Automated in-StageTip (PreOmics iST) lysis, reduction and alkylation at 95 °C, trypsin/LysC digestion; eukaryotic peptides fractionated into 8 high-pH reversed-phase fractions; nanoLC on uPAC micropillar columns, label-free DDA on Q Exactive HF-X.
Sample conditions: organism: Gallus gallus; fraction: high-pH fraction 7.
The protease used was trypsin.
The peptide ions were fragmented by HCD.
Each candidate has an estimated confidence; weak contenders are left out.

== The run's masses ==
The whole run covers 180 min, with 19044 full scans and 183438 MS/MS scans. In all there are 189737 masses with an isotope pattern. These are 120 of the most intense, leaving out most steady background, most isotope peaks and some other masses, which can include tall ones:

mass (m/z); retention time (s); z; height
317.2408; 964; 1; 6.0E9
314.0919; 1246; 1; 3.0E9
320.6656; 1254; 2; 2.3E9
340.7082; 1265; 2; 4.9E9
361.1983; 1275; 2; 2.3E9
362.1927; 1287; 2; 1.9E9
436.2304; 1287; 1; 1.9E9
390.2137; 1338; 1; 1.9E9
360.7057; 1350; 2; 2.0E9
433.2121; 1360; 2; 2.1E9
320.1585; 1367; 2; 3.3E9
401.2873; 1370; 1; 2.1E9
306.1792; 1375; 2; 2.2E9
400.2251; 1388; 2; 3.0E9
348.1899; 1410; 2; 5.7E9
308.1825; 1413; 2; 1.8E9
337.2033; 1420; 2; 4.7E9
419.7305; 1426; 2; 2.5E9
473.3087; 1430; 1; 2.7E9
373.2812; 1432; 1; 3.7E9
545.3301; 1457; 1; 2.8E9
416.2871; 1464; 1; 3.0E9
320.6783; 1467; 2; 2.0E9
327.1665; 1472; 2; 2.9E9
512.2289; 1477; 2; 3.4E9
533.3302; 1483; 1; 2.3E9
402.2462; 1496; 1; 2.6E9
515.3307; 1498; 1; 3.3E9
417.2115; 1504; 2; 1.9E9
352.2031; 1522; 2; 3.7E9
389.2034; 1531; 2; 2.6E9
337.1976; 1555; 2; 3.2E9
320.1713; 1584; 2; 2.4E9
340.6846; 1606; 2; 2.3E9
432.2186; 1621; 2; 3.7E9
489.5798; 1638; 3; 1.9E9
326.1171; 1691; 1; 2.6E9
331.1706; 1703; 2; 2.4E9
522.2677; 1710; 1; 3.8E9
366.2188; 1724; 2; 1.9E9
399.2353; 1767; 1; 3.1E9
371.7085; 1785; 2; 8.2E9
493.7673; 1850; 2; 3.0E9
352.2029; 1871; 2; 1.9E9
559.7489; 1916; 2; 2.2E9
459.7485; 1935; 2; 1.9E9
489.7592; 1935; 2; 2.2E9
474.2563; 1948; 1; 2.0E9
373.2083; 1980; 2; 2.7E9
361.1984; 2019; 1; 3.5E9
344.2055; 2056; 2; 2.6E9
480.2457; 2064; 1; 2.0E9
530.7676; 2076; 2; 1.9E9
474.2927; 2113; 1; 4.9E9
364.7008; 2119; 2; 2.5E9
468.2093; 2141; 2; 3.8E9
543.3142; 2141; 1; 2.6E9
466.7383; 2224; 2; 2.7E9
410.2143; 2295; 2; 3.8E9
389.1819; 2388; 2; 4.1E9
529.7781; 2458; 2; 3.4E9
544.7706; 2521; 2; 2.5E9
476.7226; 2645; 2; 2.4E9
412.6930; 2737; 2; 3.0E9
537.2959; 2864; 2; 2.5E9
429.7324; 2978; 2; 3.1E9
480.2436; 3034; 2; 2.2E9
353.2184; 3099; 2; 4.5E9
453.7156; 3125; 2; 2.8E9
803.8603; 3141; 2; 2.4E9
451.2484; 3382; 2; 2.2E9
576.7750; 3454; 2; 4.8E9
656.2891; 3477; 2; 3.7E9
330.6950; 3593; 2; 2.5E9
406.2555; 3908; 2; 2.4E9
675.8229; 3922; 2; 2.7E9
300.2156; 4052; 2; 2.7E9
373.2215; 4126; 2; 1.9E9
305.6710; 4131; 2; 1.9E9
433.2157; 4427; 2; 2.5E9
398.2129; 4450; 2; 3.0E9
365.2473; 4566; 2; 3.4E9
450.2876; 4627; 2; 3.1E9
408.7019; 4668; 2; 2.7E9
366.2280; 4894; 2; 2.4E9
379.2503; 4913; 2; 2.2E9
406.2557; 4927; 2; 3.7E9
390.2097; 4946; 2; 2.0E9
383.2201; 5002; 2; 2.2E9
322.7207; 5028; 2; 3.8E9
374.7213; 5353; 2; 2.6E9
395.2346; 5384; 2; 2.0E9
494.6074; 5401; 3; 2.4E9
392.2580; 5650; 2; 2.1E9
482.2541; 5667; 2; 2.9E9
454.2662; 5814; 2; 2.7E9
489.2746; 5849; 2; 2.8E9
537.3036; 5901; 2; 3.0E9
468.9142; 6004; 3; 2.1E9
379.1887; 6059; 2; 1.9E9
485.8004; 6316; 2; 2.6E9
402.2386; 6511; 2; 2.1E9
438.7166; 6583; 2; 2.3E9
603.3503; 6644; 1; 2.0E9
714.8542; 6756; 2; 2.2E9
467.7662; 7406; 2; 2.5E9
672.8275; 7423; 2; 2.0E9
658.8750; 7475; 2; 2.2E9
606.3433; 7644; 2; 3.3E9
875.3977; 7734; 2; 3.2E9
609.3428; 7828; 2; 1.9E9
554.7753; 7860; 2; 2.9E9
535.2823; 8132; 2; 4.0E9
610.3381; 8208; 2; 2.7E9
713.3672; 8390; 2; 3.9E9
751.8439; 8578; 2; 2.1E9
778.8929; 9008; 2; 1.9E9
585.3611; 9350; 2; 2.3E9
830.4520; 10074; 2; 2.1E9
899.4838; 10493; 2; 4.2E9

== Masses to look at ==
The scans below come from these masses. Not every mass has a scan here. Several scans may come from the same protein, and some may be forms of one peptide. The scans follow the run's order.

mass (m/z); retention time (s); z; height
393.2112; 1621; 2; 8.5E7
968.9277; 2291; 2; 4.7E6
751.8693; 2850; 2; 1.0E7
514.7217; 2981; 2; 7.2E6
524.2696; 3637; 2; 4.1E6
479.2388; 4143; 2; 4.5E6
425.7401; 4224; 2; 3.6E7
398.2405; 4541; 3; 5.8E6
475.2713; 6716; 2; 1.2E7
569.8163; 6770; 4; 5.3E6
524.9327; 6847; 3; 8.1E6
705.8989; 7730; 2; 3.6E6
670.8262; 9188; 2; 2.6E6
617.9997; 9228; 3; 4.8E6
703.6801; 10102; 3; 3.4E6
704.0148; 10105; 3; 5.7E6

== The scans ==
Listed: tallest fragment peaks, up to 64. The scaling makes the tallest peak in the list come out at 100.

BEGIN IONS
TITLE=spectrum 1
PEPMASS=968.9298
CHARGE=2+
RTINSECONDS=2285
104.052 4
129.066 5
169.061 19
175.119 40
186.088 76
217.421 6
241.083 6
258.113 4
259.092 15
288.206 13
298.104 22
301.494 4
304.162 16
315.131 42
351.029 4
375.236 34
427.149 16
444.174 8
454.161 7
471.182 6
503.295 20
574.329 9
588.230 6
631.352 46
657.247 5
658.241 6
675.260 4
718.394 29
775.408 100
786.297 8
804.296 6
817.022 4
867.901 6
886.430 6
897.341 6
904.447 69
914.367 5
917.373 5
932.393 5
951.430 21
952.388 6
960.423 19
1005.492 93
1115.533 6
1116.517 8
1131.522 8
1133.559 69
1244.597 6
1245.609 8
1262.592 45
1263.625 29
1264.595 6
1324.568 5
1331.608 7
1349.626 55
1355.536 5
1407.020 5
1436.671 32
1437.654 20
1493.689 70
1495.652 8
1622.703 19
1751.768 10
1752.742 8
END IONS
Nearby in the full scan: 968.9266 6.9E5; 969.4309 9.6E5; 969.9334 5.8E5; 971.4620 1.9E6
Suggested sequence: GQEEGSSEQTEGSGAQSLR
Confidence: 0.99
Identified fragments: 129.066 -> internal GA, 169.061 -> b2-NH3, 175.119 -> y1, 186.088 -> b2, 241.083 -> internal EE-H2O, 259.092 -> internal EE, 288.206 -> y2, 298.104 -> b3-NH3, 315.131 -> b3, 375.236 -> y3, 427.149 -> b4-NH3, 444.174 -> b4, 503.295 -> y4, 574.329 -> y5, 588.230 -> b6, 631.352 -> y6, 657.247 -> b7-H2O, 658.241 -> b7-NH3, 675.260 -> b7, 718.394 -> y7, 775.408 -> y8, 786.297 -> b8-H2O, 804.296 -> b8, 886.430 -> y9-H2O, 904.447 -> y9, 960.423 -> p-NH3++, 1005.492 -> y10, 1115.533 -> y11-H2O, 1116.517 -> y11-NH3, 1133.559 -> y11, 1244.597 -> y12-H2O, 1245.609 -> y12-H2O isotope, 1262.592 -> y12, 1331.608 -> y13-H2O, 1349.626 -> y13, 1436.671 -> y14, 1493.689 -> y15, 1751.768 -> y17

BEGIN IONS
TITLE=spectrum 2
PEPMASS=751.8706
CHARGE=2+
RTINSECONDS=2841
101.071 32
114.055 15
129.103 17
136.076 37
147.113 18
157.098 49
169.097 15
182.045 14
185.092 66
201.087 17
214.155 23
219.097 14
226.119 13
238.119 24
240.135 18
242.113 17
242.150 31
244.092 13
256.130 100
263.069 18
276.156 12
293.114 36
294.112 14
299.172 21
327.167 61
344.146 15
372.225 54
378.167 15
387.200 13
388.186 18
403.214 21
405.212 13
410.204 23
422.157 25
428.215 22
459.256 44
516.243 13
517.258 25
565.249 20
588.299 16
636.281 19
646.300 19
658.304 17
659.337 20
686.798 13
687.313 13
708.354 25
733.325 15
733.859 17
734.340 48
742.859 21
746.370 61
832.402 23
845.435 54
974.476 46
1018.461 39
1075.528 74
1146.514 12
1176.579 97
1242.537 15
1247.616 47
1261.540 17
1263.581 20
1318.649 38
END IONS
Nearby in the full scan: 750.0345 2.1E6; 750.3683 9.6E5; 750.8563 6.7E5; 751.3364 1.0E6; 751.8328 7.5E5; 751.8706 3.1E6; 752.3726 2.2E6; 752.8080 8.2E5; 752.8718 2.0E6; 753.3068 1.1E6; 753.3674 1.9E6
Suggested sequence: SPAATTEVSAESPQK
Confidence: 0.99
Identified fragments: 101.071 -> imm Q, 129.103 -> y1-H2O, 147.113 -> y1, 157.098 -> a2, 169.097 -> internal PA, 185.092 -> b2, 201.087 -> internal AE, 226.119 -> internal PQ, 238.119 -> b3-H2O, 240.135 -> internal PAA, 256.130 -> b3, 299.172 -> a4, 327.167 -> b4, 372.225 -> y3, 410.204 -> b5-H2O, 428.215 -> b5, 459.256 -> y4, 588.299 -> y5, 658.304 -> b7, 659.337 -> y6, 708.354 -> y14++, 742.859 -> p-H2O++, 746.370 -> y7, 845.435 -> y8, 974.476 -> y9, 1075.528 -> y10, 1176.579 -> y11, 1247.616 -> y12, 1318.649 -> y13

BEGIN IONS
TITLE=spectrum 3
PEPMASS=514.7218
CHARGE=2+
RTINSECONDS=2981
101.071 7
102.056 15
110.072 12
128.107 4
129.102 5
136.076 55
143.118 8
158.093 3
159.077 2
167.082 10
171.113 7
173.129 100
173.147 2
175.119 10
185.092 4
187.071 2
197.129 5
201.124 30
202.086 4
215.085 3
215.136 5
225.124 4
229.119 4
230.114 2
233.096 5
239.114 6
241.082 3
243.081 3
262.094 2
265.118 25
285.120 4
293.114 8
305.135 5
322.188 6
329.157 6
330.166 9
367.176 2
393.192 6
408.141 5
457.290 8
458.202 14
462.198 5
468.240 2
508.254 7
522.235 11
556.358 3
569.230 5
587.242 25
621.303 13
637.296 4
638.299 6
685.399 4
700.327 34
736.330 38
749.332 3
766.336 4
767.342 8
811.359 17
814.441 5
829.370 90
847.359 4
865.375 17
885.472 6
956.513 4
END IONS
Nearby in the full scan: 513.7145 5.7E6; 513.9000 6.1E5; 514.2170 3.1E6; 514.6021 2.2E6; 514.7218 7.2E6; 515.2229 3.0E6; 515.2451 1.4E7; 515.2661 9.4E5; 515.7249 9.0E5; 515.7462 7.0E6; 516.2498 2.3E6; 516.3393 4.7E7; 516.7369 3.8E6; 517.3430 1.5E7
Suggested sequence: YEDVESMR
Confidence: 0.99
Identified fragments: 102.056 -> imm E, 136.076 -> imm Y, 158.093 -> y1-NH3, 175.119 -> y1, 265.118 -> a2, 293.114 -> b2, 393.192 -> y3, 408.141 -> b3, 522.235 -> y4, 621.303 -> y5, 736.330 -> y6, 847.359 -> y7-H2O, 865.375 -> y7

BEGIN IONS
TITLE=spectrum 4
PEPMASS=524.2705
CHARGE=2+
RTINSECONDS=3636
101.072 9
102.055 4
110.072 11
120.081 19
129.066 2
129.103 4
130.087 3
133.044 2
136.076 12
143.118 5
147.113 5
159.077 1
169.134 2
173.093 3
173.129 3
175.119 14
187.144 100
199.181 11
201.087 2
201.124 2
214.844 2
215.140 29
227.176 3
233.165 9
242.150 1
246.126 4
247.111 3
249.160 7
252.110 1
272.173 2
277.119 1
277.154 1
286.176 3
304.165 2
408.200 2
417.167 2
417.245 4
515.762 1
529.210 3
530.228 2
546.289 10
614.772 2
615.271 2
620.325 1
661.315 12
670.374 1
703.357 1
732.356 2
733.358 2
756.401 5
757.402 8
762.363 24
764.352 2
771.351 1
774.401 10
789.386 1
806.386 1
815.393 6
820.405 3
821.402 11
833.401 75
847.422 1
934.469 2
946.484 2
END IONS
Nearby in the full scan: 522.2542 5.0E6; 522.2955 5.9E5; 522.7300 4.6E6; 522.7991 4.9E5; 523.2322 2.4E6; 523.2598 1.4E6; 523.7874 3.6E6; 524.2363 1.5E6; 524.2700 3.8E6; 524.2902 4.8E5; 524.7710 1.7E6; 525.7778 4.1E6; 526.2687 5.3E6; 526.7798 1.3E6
Suggested sequence: TLATDEIER
Confidence: 0.99
Identified fragments: 102.055 -> imm E, 173.093 -> internal AT, 175.119 -> y1, 187.144 -> a2, 215.140 -> b2, 286.176 -> b3, 304.165 -> y2, 408.200 -> y7-H2O++, 417.245 -> y3, 515.762 -> p-NH3++, 546.289 -> y4, 661.315 -> y5, 762.363 -> y6, 815.393 -> y7-H2O, 833.401 -> y7, 946.484 -> y8

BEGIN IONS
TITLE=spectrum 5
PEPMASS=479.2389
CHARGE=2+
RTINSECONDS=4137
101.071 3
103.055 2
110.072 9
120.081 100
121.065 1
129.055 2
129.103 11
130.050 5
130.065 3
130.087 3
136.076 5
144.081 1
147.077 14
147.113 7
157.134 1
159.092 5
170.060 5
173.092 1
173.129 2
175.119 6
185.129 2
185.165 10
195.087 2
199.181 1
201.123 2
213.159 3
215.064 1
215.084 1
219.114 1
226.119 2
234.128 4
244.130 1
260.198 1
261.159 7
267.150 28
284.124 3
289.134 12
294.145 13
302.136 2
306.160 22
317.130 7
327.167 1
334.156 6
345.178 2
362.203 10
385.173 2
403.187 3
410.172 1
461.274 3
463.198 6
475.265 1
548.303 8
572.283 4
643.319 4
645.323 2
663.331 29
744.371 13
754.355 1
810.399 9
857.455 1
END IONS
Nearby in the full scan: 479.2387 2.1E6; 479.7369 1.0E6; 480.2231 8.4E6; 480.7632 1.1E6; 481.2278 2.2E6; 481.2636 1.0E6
Suggested sequence: FFDSVTNK
Confidence: 0.99
Identified fragments: 120.081 -> imm F, 129.103 -> y1-H2O, 130.087 -> y1-NH3, 147.113 -> y1, 173.129 -> internal VT-CO, 201.123 -> internal VT, 244.130 -> y2-NH3, 261.159 -> y2, 267.150 -> a2, 284.124 -> internal DSV-H2O, 302.136 -> internal DSV, 345.178 -> y3-NH3, 362.203 -> y3, 410.172 -> b3, 461.274 -> y4, 548.303 -> y5, 645.323 -> y6-H2O, 663.331 -> y6, 810.399 -> y7

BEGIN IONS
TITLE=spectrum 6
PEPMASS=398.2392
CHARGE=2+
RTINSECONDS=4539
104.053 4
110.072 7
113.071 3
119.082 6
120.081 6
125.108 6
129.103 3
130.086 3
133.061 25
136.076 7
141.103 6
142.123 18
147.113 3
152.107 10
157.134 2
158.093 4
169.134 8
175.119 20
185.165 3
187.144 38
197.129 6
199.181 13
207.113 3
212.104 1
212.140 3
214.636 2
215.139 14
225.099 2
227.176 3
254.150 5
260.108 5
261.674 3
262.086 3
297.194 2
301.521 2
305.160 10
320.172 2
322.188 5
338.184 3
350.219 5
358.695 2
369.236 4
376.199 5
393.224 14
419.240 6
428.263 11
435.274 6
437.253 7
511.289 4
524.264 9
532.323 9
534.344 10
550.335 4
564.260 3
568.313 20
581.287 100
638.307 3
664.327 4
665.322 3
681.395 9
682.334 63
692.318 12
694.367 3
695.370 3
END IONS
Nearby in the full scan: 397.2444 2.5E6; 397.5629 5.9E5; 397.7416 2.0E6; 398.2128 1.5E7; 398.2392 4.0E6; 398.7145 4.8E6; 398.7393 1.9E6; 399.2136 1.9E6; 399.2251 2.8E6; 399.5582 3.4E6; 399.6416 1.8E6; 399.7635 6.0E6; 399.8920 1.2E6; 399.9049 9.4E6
Suggested sequence: no confident match

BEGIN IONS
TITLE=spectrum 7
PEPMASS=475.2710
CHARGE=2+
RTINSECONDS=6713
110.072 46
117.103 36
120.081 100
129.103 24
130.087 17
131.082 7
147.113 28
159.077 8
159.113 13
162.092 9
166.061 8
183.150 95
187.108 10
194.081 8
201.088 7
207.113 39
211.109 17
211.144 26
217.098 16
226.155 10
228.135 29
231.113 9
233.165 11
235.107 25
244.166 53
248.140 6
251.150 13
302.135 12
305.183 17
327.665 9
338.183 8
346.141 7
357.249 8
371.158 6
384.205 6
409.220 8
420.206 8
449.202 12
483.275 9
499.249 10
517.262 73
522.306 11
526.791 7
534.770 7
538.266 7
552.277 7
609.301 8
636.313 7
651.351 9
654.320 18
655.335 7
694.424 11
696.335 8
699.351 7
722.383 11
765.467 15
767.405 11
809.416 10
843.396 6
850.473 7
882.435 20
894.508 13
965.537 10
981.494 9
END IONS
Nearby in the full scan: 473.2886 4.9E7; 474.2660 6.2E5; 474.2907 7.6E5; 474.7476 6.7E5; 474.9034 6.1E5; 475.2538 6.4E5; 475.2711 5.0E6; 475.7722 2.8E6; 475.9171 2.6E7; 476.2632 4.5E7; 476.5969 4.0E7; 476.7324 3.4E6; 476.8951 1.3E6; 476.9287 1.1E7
Suggested sequence: VDIQAYLK
Confidence: 0.35
Could also be: KVIYSDPK, probability 0.15; something unlisted, probability 0.50
Identified fragments (best match): 129.103 -> y1-H2O, 130.087 -> y1-NH3, 147.113 -> y1, 187.108 -> a2, 850.473 -> y7

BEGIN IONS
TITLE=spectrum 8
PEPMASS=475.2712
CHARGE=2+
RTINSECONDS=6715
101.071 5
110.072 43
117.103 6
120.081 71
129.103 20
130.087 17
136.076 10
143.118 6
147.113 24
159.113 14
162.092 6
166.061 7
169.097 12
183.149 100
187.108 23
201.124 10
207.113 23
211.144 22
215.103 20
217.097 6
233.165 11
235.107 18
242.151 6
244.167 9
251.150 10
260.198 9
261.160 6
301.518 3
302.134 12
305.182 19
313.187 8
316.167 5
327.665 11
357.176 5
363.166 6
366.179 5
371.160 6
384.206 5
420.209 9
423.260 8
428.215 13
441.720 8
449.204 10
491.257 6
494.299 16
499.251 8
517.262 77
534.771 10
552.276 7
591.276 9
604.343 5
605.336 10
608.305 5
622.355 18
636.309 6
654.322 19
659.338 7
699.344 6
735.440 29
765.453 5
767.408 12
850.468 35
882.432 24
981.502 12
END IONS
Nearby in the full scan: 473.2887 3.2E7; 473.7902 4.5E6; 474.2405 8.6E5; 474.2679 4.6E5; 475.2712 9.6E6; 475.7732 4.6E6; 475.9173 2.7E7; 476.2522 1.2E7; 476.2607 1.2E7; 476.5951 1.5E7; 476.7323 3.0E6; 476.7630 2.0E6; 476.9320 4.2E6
Suggested sequence: VDIQAYLK
Confidence: 0.99
Identified fragments: 101.071 -> imm Q, 129.103 -> y1-H2O, 130.087 -> y1-NH3, 136.076 -> imm Y, 147.113 -> y1, 187.108 -> a2, 215.103 -> b2, 260.198 -> y2, 313.187 -> internal IQA, 357.176 -> internal DIQ, 363.166 -> internal QAY, 423.260 -> y3, 428.215 -> internal DIQA, 494.299 -> y4, 605.336 -> y5-NH3, 622.355 -> y5, 735.440 -> y6, 850.468 -> y7

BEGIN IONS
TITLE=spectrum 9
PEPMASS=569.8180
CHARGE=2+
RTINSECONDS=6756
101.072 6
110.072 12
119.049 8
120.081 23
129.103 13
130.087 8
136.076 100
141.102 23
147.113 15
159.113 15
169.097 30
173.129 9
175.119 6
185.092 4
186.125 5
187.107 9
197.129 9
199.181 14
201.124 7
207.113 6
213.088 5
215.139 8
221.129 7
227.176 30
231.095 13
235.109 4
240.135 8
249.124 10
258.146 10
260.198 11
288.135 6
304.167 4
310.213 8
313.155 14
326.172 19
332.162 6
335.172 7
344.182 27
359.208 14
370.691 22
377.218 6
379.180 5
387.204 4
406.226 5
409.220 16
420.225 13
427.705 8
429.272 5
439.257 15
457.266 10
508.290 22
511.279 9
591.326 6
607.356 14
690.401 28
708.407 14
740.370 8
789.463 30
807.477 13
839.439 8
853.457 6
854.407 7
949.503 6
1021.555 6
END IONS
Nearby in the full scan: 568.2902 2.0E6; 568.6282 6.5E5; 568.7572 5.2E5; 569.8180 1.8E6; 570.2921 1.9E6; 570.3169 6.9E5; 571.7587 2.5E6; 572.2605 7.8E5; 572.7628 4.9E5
Suggested sequence: SLVVPAYAYR
Confidence: 0.55
Could also be: something unlisted, probability 0.45
Identified fragments: 136.076 -> imm Y, 173.129 -> a2, 175.119 -> y1, 201.124 -> b2, 332.162 -> internal PAY, 370.691 -> y6++, 409.220 -> y3, 420.225 -> y7++, 740.370 -> y6, 839.439 -> y7

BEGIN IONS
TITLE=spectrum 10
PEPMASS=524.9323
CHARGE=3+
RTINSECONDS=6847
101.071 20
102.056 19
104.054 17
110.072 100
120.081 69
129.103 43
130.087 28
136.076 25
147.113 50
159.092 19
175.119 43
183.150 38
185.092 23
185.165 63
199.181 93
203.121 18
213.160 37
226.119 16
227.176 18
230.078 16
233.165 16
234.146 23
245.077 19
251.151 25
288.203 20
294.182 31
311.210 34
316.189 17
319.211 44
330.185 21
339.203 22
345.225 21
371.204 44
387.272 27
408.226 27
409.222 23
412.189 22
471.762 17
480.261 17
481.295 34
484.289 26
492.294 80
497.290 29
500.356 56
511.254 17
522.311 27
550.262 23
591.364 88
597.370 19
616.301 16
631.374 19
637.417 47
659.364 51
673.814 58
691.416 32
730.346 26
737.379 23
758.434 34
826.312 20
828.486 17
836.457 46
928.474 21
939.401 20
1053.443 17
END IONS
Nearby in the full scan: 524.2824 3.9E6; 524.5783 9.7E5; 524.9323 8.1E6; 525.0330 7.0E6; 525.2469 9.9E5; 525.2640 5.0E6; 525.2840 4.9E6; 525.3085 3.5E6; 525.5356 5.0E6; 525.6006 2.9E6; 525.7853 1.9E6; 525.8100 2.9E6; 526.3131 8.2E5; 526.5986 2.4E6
Suggested sequence: LLDENC[+57.0215]HGLINFK
Confidence: 0.99
Identified fragments: 102.056 -> imm E, 110.072 -> imm H, 120.081 -> imm F, 129.103 -> y1-H2O, 130.087 -> y1-NH3, 147.113 -> y1, 199.181 -> a2, 227.176 -> b2, 294.182 -> y2, 408.226 -> y3, 616.301 -> y10++, 673.814 -> y11++, 691.416 -> y6, 939.401 -> b8
Probably co-isolated: ASLHLHVPSVQSDELLHSK/4 at m/z 525.03, with 234.146 -> y2, 371.204 -> y3, 409.222 -> b4, 484.289 -> y4, 597.370 -> y5, 659.364 -> b6, 758.434 -> b7, 928.474 -> y8

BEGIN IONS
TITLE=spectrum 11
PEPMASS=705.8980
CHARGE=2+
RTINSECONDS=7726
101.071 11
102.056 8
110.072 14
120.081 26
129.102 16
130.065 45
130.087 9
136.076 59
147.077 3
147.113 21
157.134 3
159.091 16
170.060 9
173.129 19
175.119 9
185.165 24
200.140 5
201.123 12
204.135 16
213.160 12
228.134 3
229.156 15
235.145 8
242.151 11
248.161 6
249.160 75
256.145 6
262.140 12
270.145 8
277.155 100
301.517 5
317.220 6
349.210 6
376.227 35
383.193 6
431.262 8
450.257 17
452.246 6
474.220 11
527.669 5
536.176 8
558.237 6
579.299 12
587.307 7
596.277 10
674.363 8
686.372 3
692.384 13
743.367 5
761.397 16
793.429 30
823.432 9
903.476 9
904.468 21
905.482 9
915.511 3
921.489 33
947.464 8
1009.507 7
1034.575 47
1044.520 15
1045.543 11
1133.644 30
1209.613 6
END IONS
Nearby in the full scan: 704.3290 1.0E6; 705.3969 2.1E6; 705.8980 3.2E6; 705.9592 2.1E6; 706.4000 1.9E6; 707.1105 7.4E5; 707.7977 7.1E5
Suggested sequence: LYVIQTLETTTK picked at isotope +1
Confidence: 0.99
Identified fragments: 101.071 -> imm Q, 102.056 -> imm E, 129.102 -> y1-H2O, 130.087 -> y1-NH3, 136.076 -> imm Y, 147.113 -> y1, 185.165 -> internal VI-CO, 213.160 -> internal VI, 242.151 -> internal IQ, 248.161 -> y2, 249.160 -> a2, 277.155 -> b2, 349.210 -> y3, 376.227 -> b3, 450.257 -> y4, 452.246 -> y8-H2O++, 579.299 -> y5, 692.384 -> y6, 793.429 -> y7, 903.476 -> y8-H2O, 904.468 -> y8-NH3, 921.489 -> y8, 1034.575 -> y9, 1133.644 -> y10

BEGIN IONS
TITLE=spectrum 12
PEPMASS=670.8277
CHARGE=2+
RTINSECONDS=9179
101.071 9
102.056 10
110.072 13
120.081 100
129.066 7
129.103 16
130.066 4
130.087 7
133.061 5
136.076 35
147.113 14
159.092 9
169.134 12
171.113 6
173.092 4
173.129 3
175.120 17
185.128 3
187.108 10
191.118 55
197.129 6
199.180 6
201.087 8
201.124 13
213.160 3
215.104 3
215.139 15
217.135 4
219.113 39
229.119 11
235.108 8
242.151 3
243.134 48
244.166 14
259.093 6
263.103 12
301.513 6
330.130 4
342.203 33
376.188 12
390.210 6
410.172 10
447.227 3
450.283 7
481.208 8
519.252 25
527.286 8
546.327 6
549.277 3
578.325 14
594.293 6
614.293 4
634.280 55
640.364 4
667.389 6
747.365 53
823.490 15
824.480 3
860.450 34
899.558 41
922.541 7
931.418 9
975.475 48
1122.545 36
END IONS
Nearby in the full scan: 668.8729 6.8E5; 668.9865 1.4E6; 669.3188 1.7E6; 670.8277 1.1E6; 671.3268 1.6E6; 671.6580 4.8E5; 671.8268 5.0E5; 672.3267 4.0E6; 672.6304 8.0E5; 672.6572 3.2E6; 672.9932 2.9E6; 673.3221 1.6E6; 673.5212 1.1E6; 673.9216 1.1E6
Suggested sequence: AFFDLIDENTR
Confidence: 0.99
Identified fragments: 102.056 -> imm E, 120.081 -> imm F, 175.120 -> y1, 191.118 -> a2, 201.124 -> internal DL-CO, 219.113 -> b2, 229.119 -> internal DL, 235.108 -> internal FD-CO, 263.103 -> internal FD, 342.203 -> internal DLI, 376.188 -> internal FDL, 390.210 -> y3, 410.172 -> internal FFD, 481.208 -> b4, 519.252 -> y4, 594.293 -> b5, 634.280 -> y5, 747.365 -> y6, 860.450 -> y7, 975.475 -> y8, 1122.545 -> y9

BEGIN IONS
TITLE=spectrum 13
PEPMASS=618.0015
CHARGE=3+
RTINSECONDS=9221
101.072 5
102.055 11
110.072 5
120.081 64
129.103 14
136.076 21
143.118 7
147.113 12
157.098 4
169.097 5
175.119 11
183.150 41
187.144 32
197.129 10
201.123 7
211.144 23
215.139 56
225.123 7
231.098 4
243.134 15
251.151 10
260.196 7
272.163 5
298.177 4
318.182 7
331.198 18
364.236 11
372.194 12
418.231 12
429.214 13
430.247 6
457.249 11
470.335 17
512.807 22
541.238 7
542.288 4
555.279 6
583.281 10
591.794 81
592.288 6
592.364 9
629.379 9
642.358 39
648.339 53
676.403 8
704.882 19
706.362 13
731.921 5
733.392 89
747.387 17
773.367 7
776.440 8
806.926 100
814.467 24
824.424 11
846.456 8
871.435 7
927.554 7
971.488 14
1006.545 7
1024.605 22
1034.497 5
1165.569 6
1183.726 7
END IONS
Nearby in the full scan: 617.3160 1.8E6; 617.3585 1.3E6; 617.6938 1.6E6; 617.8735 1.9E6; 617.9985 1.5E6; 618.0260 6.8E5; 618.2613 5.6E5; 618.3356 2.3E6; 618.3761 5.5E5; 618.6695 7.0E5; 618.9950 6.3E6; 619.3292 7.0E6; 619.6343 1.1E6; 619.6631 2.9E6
Suggested sequence: LHIPPAFTEVESLSPSK
Confidence: 0.99
Identified fragments: 102.055 -> imm E, 110.072 -> imm H, 120.081 -> imm F, 129.103 -> y1-H2O, 147.113 -> y1, 157.098 -> y3-H2O++, 251.151 -> b2, 331.198 -> y3, 364.236 -> b3, 418.231 -> y4, 430.247 -> b8-H2O++, 629.379 -> b6, 747.387 -> y7, 776.440 -> b7, 846.456 -> y8, 1006.545 -> b9

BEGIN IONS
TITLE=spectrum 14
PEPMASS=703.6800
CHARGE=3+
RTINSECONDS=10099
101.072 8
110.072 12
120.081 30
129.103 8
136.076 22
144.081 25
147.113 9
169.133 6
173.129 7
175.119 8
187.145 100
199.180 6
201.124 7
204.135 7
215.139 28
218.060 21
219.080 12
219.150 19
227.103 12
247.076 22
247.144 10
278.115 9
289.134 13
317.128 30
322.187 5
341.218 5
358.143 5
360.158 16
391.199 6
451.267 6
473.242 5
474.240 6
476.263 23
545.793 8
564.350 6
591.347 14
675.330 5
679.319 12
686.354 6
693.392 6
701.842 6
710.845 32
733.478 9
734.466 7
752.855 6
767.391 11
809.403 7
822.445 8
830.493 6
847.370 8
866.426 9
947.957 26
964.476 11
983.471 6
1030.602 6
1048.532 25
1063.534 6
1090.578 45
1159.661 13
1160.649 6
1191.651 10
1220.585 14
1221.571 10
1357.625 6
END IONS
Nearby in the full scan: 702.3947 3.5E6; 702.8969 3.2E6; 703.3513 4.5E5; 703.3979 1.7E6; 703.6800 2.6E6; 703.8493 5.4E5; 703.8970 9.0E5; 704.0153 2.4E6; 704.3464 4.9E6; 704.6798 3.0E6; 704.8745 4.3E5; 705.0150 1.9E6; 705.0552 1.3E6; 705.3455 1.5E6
Suggested sequence: TLYNLFHGDPEEELLYR
Confidence: 0.99
Identified fragments: 110.072 -> imm H, 120.081 -> imm F, 136.076 -> imm Y, 175.119 -> y1, 187.145 -> a2, 215.139 -> b2, 391.199 -> internal LYN, 451.267 -> y3, 474.240 -> b4-H2O, 564.350 -> y4, 679.319 -> y11++, 693.392 -> y5, 752.855 -> y12++, 809.403 -> y13++, 822.445 -> y6, 866.426 -> y14++, 947.957 -> y15++, 1048.532 -> y8, 1220.585 -> y10, 1357.625 -> y11

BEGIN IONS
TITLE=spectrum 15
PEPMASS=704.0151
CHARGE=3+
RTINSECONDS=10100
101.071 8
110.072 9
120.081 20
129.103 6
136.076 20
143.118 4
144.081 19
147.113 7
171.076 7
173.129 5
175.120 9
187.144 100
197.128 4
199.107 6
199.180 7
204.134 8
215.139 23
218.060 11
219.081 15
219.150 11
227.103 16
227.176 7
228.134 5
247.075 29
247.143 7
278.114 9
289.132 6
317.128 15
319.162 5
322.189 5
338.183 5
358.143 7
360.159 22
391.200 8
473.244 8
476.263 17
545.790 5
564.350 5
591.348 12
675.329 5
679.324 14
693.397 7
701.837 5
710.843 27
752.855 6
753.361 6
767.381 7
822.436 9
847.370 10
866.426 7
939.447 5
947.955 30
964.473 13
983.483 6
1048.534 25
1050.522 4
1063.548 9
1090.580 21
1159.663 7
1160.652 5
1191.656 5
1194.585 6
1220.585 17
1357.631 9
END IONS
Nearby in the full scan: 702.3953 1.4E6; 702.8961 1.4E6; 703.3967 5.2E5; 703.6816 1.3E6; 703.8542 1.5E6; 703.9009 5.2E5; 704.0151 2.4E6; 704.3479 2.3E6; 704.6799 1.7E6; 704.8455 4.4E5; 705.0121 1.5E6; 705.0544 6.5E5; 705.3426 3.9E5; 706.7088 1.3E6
Suggested sequence: TLYNLFHGDPEEELLYR picked at isotope +1
Confidence: 0.99
Identified fragments: 110.072 -> imm H, 120.081 -> imm F, 136.076 -> imm Y, 175.120 -> y1, 187.144 -> a2, 197.128 -> b2-H2O, 199.107 -> internal PE-CO, 199.180 -> internal LL-CO, 215.139 -> b2, 227.103 -> internal PE, 227.176 -> internal LL, 228.134 -> internal NL, 278.114 -> internal YN, 338.183 -> y2, 391.200 -> internal LYN, 564.350 -> y4, 679.324 -> y11++, 693.397 -> y5, 752.855 -> y12++, 753.361 -> y12++ isotope, 822.436 -> y6, 866.426 -> y14++, 939.447 -> y15-NH3++, 947.955 -> y15++, 1048.534 -> y8, 1220.585 -> y10, 1357.631 -> y11

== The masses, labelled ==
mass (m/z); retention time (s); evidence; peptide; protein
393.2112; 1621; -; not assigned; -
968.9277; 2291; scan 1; GQEEGSSEQTEGSGAQSLR; TBC1D8B
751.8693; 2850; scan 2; SPAATTEVSAESPQK; TBC1D8B
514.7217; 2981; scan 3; YEDVESMR; TBC1D8B
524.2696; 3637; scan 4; TLATDEIER; TBC1D8B
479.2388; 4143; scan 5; FFDSVTNK; TBC1D8B
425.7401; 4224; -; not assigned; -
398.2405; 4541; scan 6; not assigned; -
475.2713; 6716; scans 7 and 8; VDIQAYLK; TBC1D8B
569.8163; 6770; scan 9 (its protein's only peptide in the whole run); SLVVPAYAYR (uncertain); NEU2, if the peptide is right (rests on one peptide)
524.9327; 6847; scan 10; LLDENC[+57.0215]HGLINFK; TBC1D8B
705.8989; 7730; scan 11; LYVIQTLETTTK picked at isotope +1; TBC1D8B
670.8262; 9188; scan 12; AFFDLIDENTR; PGAP1
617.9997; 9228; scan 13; LHIPPAFTEVESLSPSK; TBC1D8B
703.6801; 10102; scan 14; TLYNLFHGDPEEELLYR; TBC1D8B
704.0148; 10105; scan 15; TLYNLFHGDPEEELLYR picked at isotope +1; TBC1D8B

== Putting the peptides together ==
- Scans 1, 2, 3, 4, 5, 8, 10, 11, 13, 14 and 15: 10 peptides of TBC1 domain family member 8B (TBC1D8B, F1NGZ2). These scans cover residues 527-535, 710-717, 759-766, 771-782, 870-882, 906-922, 962-969, 999-1015 and 1043-1076 of its 1126 residues. Scan 7 may belong here too.